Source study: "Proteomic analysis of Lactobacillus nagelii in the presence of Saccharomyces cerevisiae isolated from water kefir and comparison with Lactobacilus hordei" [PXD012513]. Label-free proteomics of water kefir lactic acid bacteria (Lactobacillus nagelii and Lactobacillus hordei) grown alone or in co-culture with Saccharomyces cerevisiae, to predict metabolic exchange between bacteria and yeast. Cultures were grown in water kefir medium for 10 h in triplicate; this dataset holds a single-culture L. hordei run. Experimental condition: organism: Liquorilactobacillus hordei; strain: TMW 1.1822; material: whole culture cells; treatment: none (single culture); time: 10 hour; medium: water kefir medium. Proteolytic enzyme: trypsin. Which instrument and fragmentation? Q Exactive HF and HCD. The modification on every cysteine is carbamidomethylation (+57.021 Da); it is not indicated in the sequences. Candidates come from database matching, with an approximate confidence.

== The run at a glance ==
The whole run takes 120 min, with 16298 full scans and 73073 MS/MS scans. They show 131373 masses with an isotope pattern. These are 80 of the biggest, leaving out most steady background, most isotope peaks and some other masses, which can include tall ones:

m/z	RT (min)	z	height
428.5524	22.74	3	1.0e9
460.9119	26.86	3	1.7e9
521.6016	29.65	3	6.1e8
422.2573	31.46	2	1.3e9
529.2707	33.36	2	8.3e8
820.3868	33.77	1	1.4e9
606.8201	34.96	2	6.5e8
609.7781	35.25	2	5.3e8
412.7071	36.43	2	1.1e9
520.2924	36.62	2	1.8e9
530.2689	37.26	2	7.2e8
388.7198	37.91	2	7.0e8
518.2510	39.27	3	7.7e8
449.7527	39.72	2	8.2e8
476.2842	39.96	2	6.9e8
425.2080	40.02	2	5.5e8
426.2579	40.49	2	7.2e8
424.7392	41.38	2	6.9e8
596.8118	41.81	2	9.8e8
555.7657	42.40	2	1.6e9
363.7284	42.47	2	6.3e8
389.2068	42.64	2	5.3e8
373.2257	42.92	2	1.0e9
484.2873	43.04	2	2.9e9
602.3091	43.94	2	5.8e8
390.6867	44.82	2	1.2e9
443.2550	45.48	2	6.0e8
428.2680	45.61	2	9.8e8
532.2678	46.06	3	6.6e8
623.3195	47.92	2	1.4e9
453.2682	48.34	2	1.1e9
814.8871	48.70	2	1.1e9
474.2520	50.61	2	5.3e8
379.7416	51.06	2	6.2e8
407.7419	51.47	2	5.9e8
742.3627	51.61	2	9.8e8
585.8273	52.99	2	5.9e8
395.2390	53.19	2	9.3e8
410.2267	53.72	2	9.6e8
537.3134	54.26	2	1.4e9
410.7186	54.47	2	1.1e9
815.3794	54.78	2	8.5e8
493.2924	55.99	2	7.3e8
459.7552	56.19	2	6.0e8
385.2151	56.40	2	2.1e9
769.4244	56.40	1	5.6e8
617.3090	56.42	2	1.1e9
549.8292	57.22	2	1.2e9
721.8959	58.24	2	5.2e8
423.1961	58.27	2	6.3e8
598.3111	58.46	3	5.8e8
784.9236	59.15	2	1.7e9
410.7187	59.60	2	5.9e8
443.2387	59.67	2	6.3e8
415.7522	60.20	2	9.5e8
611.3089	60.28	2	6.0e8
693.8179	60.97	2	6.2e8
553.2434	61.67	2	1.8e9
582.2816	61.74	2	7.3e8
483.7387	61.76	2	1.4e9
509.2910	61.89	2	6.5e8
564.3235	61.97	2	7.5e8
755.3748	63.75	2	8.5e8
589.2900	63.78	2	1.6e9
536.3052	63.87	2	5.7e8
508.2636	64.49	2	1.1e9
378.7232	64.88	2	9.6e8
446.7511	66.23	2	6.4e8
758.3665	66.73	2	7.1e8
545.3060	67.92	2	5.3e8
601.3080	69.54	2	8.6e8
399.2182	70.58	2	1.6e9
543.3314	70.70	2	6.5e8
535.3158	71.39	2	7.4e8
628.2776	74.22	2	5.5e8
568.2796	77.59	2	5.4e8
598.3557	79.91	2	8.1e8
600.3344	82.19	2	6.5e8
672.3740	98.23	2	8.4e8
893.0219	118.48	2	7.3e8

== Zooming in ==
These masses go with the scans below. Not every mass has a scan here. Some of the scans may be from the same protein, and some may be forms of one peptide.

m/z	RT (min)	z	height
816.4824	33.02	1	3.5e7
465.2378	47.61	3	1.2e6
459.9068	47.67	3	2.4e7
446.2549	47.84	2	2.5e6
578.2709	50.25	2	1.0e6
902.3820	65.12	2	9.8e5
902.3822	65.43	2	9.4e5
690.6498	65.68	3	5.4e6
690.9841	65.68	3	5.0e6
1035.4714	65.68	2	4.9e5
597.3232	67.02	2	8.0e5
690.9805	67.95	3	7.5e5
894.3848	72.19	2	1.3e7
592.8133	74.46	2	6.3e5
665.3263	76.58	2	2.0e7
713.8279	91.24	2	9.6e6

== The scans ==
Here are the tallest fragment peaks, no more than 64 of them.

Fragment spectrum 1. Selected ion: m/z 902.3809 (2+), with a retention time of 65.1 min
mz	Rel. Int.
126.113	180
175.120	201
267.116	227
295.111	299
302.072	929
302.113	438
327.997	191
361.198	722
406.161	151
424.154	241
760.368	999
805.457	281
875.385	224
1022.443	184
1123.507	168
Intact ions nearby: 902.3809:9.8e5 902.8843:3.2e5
Ions assigned: a2 (267.116) | b2 (295.111) | int(FEE) (406.161) | b3 (424.154) | y6 (760.368) | y7 (875.385) | y9 (1123.507)
Suggested sequence: M[Oxidation]FEEQTFDPQMQEK, probability 0.90

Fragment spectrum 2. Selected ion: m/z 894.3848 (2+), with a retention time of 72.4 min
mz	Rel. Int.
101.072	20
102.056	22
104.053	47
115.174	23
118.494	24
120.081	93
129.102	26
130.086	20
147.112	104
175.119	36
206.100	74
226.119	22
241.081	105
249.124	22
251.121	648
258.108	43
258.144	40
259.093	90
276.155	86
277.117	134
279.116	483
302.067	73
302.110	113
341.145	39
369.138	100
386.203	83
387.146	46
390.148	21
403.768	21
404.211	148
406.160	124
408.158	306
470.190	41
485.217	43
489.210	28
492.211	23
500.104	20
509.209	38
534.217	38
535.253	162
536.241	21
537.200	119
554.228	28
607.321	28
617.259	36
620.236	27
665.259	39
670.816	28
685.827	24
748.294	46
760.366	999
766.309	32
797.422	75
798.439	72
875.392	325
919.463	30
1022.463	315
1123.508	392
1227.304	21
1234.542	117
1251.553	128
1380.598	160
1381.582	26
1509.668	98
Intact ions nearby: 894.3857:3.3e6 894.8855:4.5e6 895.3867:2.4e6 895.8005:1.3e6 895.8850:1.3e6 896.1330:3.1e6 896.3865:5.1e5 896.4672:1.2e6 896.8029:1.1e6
Against scan 1, this peptide measures about 15.99 Da lighter. The peaks in common include that scan's y6, y7 and y9. Shifted by that mass: that scan's b2 to 279.116, b3 to 408.158.
Ions assigned: imm. Q (101.072) | imm. E (102.056) | imm. M (104.053) | imm. F (120.081) | y1-H2O (129.102) | y1-NH3 (130.086) | y1 (147.112) | int(PQ) (226.119) | int(EE-H2O) (241.081) | int(TF) (249.124) | a2 (251.121) | int(EQ) (258.108) | y2-H2O (258.144) | int(EE) (259.093) | y2 (276.155) | int(FE) (277.117) | b2 (279.116) | int(DPQ) (341.145) | y3-H2O (386.203) | b3-H2O (390.148) | y3 (404.211) | int(FEE) (406.160) | b3 (408.158) | int(PQMQ) (485.217) | int(QTFD) (492.211) | a4 (509.209) | int(FEEQ) (534.217) | y4 (535.253) | b4 (537.200) | b5 (665.259) | b6-H2O (748.294) | y6 (760.366) | b6 (766.309) | y7 (875.392) | y8 (1022.463) | y9 (1123.508) | y10-NH3 (1234.542) | y10 (1251.553) | y11 (1380.598)
Suggested sequence: MFEEQTFDPQMQEK, probability 0.99

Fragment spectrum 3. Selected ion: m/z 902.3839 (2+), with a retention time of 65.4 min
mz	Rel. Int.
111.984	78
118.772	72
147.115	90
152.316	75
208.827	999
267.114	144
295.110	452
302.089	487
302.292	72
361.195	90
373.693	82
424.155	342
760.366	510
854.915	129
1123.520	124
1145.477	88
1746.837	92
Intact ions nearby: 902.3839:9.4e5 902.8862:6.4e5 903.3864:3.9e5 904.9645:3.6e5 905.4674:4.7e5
Same precursor as scan 1 and at about the same time. Recurring here: scan 1's b2, b3, y6 and y9.
Ions assigned: y1 (147.115) | a2 (267.114) | b2 (295.110) | b3 (424.155) | y6 (760.366) | y9 (1123.520)
Suggested sequence: M[Oxidation]FEEQTFDPQMQEK, probability 0.90

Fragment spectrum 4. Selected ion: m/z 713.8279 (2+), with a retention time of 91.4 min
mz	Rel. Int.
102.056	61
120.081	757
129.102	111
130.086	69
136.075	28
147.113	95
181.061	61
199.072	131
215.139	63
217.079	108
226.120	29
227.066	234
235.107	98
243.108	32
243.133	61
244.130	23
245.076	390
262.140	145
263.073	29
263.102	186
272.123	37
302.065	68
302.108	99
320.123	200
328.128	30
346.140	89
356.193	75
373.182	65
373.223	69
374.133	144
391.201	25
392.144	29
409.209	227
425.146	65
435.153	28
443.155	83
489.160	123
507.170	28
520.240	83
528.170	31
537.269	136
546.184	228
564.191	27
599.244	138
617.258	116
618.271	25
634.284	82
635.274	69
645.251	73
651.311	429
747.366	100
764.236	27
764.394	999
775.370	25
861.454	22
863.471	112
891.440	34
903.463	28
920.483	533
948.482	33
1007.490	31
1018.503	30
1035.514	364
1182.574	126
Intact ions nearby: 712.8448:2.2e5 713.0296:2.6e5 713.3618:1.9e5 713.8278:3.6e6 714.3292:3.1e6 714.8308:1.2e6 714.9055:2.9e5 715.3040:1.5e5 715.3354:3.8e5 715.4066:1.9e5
Ions assigned: a1 (102.056) | imm. F (120.081) | y1-H2O (129.102) | y1-NH3 (130.086) | y1 (147.113) | a2 (217.079) | b2-H2O (227.066) | int(DF-CO) (235.107) | int(NQ) (243.108) | y2-H2O (244.130) | b2 (245.076) | y2 (262.140) | int(DF) (263.102) | int(DGV) (272.123) | int(FDG) (320.123) | int(LNQ) (356.193) | b3-H2O (374.133) | y3-H2O (391.201) | b3 (392.144) | y3 (409.209) | int(DFDG) (435.153) | b4-H2O (489.160) | b4 (507.170) | y4-NH3 (520.240) | y4 (537.269) | b5-H2O (546.184) | b5 (564.191) | y5-NH3 (634.284) | b6-H2O (645.251) | y5 (651.311) | y6-NH3 (747.366) | y6 (764.394) | y7 (863.471) | y8-NH3 (903.463) | y8 (920.483) | y9-NH3 (1018.503) | y9 (1035.514) | y10 (1182.574)
Suggested sequence: EDFDGVLNQFDK, probability 0.99

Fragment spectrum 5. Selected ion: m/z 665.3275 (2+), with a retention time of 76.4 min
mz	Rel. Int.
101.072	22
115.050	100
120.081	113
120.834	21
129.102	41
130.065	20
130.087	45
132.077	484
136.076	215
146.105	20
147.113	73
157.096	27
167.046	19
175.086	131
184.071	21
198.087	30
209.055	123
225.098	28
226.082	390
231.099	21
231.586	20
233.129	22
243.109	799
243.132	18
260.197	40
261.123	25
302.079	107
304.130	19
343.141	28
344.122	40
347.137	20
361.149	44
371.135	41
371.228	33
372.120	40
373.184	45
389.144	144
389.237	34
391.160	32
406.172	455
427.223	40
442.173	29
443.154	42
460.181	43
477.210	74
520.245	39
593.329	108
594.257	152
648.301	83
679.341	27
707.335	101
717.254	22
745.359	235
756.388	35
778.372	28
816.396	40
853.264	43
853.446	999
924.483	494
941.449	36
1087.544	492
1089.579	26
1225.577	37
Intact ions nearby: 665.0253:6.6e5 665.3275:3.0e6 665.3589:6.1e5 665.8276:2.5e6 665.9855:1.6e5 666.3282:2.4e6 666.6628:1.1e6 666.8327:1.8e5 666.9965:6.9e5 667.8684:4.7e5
Ions assigned: imm. Q (101.072) | imm. F (120.081) | y1-H2O (129.102) | y1-NH3 (130.087) | imm. Y (136.076) | y1 (147.113) | b2-H2O (225.098) | b2-NH3 (226.082) | int(PY-CO) (233.129) | b2 (243.109) | int(EI) (243.132) | y2 (260.197) | int(PY) (261.123) | y3-H2O (371.228) | b3-NH3 (389.144) | y3 (389.237) | b3 (406.172) | y7(2+) (427.223) | b4-NH3 (460.181) | b4 (477.210) | y5 (593.329) | int(PYGFE) (594.257) | int(PYGFEI) (707.335) | y6 (756.388) | y7 (853.446) | y8 (924.483) | y9 (1087.544)
Suggested sequence: NQYAPYGFEIK, probability 0.99

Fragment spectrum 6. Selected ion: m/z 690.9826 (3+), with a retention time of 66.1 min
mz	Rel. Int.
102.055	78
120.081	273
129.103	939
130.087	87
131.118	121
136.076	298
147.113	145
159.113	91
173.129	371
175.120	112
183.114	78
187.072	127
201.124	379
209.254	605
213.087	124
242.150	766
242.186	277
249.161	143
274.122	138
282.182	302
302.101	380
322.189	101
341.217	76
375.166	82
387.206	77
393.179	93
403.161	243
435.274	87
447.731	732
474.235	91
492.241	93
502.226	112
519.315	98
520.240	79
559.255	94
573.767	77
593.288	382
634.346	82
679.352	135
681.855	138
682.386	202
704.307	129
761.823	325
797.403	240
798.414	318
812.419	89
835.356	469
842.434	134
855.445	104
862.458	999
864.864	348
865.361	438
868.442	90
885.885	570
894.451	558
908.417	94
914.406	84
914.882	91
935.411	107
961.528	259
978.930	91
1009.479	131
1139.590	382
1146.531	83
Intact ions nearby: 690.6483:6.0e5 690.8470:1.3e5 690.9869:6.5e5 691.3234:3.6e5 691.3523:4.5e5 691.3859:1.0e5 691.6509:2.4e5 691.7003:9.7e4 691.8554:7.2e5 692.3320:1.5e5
Ions assigned: imm. F (120.081) | imm. Y (136.076) | a2 (173.129) | y1 (175.120) | b2-H2O (183.114) | b2 (201.124) | b3-H2O (282.182) | y10(2+) (573.767) | y6 (679.352) | y12(2+) (704.307) | y13(2+) (761.823) | y14(2+) (835.356) | y15(2+) (885.885) | y8 (908.417) | y16(2+) (935.411) | y17(2+) (978.930) | y9 (1009.479) | y10 (1146.531)
Suggested sequence: LSVTFDTCHTNDAGYNVR picked at isotope +1, probability 0.99

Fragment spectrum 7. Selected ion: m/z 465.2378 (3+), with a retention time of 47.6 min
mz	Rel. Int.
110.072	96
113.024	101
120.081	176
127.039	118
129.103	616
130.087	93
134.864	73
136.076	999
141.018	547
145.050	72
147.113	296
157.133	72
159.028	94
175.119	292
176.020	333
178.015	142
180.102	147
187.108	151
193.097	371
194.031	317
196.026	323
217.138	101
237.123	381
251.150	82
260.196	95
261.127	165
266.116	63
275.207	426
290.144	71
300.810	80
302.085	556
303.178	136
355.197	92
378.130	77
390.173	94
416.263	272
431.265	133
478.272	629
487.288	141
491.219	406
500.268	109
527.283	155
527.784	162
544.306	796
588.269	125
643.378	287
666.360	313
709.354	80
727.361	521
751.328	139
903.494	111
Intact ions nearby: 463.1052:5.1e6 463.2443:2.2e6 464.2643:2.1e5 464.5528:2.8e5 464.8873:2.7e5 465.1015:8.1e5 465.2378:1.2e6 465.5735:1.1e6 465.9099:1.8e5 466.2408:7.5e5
Ions assigned: y1-H2O (129.103) | y1-NH3 (130.087) | imm. Y (136.076) | y1 (147.113) | y3-NH3(2+) (187.108) | b2 (261.127) | y2 (275.207) | int(M[Oxidation]ET) (378.130) | b3 (390.173) | y4 (487.288) | b4 (491.219) | y5-NH3 (527.283) | y5 (544.306) | b5 (588.269) | y6 (643.378) | b6 (751.328) | y8 (903.494)
Suggested sequence: IM[Oxidation]ETPYVGPDKK, probability 0.99

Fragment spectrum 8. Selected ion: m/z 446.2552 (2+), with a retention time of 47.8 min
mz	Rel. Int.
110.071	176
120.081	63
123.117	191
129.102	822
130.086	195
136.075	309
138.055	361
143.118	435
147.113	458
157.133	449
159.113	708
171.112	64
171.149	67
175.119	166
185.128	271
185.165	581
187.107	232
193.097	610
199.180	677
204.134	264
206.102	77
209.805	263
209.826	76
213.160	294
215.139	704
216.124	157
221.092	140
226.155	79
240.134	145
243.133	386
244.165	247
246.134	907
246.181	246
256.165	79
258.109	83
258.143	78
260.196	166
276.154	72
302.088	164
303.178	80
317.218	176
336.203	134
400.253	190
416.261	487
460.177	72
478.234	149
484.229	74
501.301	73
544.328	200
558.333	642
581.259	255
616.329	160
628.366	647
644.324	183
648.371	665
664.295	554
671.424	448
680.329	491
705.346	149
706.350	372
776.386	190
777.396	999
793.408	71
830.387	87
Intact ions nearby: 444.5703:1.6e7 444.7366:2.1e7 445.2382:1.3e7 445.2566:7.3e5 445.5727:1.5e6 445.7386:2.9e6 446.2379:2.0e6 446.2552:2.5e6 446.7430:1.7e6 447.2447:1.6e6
Ions assigned: imm. Y (136.075) | a2 (157.133) | y1 (175.119) | b2 (185.128) | y2 (303.178) | y3 (416.261)
Suggested sequence: LAYQIQR, probability 0.40; or IAYQLQR, probability 0.40; or IEFEKPK picked at isotope +1, probability 0.05

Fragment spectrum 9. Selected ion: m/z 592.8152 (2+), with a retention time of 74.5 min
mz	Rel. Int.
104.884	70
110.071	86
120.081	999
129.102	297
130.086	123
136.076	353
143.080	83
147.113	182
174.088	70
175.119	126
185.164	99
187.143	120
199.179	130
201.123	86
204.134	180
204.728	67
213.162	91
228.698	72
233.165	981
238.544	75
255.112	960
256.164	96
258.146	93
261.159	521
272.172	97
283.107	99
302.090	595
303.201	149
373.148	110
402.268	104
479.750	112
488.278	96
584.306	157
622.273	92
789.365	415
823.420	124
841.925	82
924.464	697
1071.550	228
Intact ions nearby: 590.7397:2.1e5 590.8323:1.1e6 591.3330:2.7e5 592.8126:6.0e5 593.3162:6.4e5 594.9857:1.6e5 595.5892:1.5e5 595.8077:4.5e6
Ions assigned: imm. F (120.081) | y1-H2O (129.102) | y1-NH3 (130.086) | imm. Y (136.076) | y1 (147.113) | y2 (204.134) | a2 (233.165) | int(VVG) (256.164) | b2 (261.159) | y3 (303.201) | y4 (402.268) | precursor-NH3(2+) (584.306) | y7 (823.420) | y8 (924.464)
Suggested sequence: IFTYEEVVGK, probability 0.99

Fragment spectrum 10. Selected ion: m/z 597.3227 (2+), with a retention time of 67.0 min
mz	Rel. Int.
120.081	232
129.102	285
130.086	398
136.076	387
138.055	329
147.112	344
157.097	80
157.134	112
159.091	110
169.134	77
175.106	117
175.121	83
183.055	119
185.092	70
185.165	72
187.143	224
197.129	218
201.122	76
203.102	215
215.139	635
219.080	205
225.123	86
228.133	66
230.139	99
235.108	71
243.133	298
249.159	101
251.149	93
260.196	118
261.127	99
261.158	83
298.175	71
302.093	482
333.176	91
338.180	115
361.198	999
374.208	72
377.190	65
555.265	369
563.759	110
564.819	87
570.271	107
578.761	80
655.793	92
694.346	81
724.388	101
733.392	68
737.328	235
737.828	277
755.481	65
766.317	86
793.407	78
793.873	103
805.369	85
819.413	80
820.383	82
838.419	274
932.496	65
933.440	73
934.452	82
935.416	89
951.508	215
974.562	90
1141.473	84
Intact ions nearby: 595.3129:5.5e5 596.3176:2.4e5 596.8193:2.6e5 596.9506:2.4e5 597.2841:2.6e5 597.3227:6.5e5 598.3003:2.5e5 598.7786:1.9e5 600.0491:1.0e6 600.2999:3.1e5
Ions assigned: y1-H2O (129.102) | y1-NH3 (130.086) | imm. Y (136.076) | y1 (147.112) | a2 (215.139) | b2-H2O (225.123) | b2 (243.133) | y2 (260.196) | y6 (724.388) | y7 (838.419) | b8 (934.452) | y8 (951.508)
Suggested sequence: EIINSDVYIK, probability 0.99

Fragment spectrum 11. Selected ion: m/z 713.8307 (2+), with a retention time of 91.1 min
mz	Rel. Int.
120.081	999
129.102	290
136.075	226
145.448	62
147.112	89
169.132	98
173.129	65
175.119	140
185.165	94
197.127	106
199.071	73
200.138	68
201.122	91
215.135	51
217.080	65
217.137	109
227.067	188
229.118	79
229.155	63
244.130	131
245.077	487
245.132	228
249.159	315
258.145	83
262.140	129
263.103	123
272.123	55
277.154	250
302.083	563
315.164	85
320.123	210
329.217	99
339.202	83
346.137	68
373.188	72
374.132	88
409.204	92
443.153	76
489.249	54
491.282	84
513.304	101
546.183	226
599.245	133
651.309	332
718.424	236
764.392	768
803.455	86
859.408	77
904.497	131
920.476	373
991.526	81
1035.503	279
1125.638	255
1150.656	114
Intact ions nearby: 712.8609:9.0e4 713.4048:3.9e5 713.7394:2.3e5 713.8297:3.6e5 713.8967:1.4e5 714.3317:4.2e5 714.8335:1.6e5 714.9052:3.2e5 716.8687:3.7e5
The same precursor as scan 4 and at about the same time. Shared peaks include that scan's b2, y1, y2, y3, y5, y6, y8 and y9.
Ions assigned: imm. F (120.081) | y1-H2O (129.102) | y1 (147.112) | a2 (217.080) | b2-H2O (227.067) | y2-H2O (244.130) | b2 (245.077) | y2 (262.140) | int(DF) (263.103) | int(DGV) (272.123) | int(FDG) (320.123) | b3-H2O (374.132) | y3 (409.204) | b5-H2O (546.183) | y5 (651.309) | y6 (764.392) | y8 (920.476) | y9 (1035.503)
Suggested sequence: EDFDGVLNQFDK, probability 0.99

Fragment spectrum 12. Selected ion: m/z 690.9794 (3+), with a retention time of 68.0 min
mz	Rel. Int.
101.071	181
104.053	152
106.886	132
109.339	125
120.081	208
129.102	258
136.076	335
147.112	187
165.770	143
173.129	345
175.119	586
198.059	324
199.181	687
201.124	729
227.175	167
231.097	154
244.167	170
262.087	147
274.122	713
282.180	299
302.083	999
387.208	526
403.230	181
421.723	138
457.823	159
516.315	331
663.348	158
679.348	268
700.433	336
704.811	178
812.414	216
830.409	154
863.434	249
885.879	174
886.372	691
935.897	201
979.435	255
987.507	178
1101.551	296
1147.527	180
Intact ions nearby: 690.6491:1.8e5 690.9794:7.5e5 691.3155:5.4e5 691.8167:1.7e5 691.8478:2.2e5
Ions assigned: imm. F (120.081) | imm. Y (136.076) | a2 (173.129) | y1 (175.119) | b2 (201.124) | b3-H2O (282.180) | y6 (679.348) | y12(2+) (704.811) | y15(2+) (886.372) | y16(2+) (935.897) | y17(2+) (979.435) | y10 (1147.527)
Suggested sequence: LSVTFDTCHTN[Deamidated]DAGYNVR, probability 0.70

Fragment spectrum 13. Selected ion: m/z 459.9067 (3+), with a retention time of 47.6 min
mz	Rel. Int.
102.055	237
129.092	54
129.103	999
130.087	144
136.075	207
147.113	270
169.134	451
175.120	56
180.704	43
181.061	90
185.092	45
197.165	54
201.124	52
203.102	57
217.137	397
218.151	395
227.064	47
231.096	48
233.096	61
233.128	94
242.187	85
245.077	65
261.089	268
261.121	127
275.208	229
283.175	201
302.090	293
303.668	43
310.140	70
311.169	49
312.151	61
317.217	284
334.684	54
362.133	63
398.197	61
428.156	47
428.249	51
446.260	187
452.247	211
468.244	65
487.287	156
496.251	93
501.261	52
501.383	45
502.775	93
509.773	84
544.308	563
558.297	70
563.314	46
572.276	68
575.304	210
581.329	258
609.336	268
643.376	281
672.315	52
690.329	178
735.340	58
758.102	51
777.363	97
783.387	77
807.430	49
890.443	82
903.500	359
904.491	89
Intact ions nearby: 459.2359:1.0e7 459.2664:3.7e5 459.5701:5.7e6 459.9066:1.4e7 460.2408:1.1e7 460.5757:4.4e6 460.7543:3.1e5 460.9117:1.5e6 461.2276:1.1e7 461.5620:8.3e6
Relative to scan 7, the neutral mass is about 15.99 Da lighter. Recurring here: scan 7's y1, y2, y4, y5, y6 and y8. Shifted by that mass: scan 7's b5 to 572.276, b6 to 735.340.
Ions assigned: imm. E (102.055) | y1-H2O (129.103) | y1-NH3 (130.087) | imm. Y (136.075) | y1 (147.113) | a2 (217.137) | y2 (275.208) | y8(2+) (452.247) | y4 (487.287) | y9(2+) (502.775) | y5 (544.308) | y10-H2O(2+) (558.297) | b5 (572.276) | y6 (643.376) | b6 (735.340) | y8 (903.500)
Suggested sequence: IMETPYVGPDKK, probability 0.99

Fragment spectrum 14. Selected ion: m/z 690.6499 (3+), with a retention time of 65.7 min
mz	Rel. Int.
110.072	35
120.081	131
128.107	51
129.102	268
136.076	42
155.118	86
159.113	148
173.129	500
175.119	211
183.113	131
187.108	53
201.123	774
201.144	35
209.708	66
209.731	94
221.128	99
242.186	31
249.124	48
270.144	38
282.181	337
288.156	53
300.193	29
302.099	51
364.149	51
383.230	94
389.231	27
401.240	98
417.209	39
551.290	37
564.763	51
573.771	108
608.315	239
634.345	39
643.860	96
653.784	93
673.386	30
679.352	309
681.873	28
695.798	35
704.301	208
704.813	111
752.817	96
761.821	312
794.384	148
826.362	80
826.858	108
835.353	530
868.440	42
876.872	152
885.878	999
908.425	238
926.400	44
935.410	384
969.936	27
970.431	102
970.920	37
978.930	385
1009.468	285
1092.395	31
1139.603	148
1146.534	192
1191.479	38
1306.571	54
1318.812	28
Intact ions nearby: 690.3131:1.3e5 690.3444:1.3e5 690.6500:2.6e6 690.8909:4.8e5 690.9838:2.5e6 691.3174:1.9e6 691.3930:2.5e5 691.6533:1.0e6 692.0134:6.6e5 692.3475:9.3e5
Ions assigned: imm. H (110.072) | imm. F (120.081) | imm. Y (136.076) | int(SV-CO) (159.113) | a2 (173.129) | y1 (175.119) | b2-H2O (183.113) | int(SV) (187.108) | b2 (201.123) | int(TF-CO) (221.128) | int(TF) (249.124) | int(SVT-H2O) (270.144) | b3-H2O (282.181) | int(SVT) (288.156) | b3 (300.193) | int(TFD) (364.149) | b4-H2O (383.230) | b4 (401.240) | y4 (551.290) | y10-H2O(2+) (564.763) | y10(2+) (573.771) | y5 (608.315) | y11(2+) (653.784) | y6 (679.352) | y12-NH3(2+) (695.798) | y12(2+) (704.301) | y13-H2O(2+) (752.817) | y13(2+) (761.821) | y7 (794.384) | y14(2+) (835.353) | y15-H2O(2+) (876.872) | y15(2+) (885.878) | y8 (908.425) | y16-H2O(2+) (926.400) | y16(2+) (935.410) | y17-H2O(2+) (969.936) | y17(2+) (978.930) | y9 (1009.468) | y10 (1146.534) | y11 (1306.571)
Suggested sequence: LSVTFDTCHTNDAGYNVR, probability 0.99

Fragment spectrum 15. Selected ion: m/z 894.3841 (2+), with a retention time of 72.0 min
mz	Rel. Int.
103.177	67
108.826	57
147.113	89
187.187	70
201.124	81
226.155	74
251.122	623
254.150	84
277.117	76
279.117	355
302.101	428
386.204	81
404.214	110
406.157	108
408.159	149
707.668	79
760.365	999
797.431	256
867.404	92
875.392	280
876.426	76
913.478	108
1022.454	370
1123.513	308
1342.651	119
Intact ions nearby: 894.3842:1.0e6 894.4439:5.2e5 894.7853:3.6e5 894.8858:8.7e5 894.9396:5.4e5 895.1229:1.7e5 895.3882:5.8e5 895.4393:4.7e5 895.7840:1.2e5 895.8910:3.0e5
The same precursor as scan 2 and at about the same time. Recurring here: scan 2's b2, b3, y1, y3, y6, y7, y8 and y9.
Ions assigned: y1 (147.113) | a2 (251.122) | int(FE) (277.117) | b2 (279.117) | y3-H2O (386.204) | y3 (404.214) | b3 (408.159) | y6 (760.365) | y7 (875.392) | y8 (1022.454) | y9 (1123.513)
Suggested sequence: MFEEQTFDPQMQEK, probability 0.99

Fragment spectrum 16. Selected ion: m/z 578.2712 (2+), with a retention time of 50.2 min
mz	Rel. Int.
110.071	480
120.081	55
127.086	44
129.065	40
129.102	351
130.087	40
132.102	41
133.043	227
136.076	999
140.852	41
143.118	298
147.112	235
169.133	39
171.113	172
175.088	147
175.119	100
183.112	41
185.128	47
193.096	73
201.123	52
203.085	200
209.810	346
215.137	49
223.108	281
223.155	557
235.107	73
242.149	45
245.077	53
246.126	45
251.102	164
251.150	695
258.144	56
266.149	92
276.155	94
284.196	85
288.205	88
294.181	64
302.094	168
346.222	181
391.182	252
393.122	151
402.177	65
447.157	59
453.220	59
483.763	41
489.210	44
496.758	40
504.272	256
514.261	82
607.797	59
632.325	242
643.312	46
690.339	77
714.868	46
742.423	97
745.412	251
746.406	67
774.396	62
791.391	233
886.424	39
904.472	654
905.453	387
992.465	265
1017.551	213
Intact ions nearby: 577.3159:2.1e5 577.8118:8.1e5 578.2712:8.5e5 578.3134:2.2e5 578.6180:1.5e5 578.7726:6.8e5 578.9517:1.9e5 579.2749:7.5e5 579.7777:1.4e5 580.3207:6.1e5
Ions assigned: y1-H2O (129.102) | y1-NH3 (130.087) | imm. C(cam) (133.043) | imm. Y (136.076) | y1 (147.112) | a2 (223.108) | b2 (251.102) | y2-H2O (258.144) | y2 (276.155) | y3 (391.182) | b3-H2O (393.122) | y7(2+) (453.220) | int(SCLQ) (489.210) | y4 (504.272) | y5 (632.325) | y6 (745.412) | y7 (905.453) | y8 (992.465)
Suggested sequence: YSCLQIDEK, probability 0.99

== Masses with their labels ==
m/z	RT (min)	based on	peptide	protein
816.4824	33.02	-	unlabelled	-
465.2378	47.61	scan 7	IM[Oxidation]ETPYVGPDKK	nfo
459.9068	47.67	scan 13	IMETPYVGPDKK	nfo
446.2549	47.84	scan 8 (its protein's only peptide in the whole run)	LAYQIQR (only a guess)	IML1 (or a close relative), if the peptide is right (rests on one peptide)
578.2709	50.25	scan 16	YSCLQIDEK	Uncharacterized protein (A0A3S6QNT0)
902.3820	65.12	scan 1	M[Oxidation]FEEQTFDPQMQEK	nfo
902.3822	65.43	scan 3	M[Oxidation]FEEQTFDPQMQEK	nfo
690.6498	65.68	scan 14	LSVTFDTCHTNDAGYNVR	nfo
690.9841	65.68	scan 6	LSVTFDTCHTNDAGYNVR picked at isotope +1	nfo
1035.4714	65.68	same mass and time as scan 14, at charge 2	LSVTFDTCHTNDAGYNVR	nfo
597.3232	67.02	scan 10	EIINSDVYIK	Uncharacterized protein (A0A3S6QNT0)
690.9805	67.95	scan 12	LSVTFDTCHTN[Deamidated]DAGYNVR (uncertain)	nfo, if the peptide is right
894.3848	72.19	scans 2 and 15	MFEEQTFDPQMQEK	nfo
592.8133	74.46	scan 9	IFTYEEVVGK	Uncharacterized protein (A0A3S6QNT0)
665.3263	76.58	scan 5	NQYAPYGFEIK	nfo
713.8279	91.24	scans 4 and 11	EDFDGVLNQFDK	nfo

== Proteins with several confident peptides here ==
- Scans 1, 2, 3, 4, 5, 6, 7, 11, 13, 14 and 15: 5 peptides of Probable endonuclease 4 (nfo, A0A3Q8CM03, Liquorilactobacillus hordei). These scans cover residues 173-202 and 256-292 of its 300 residues. Scan 12 may belong here too.
- Scans 9, 10 and 16: 3 peptides of Uncharacterized protein (BSQ49_05005, A0A3S6QNT0, Liquorilactobacillus hordei). These scans cover residues 45-54, 61-69 and 71-80 of its 343 residues.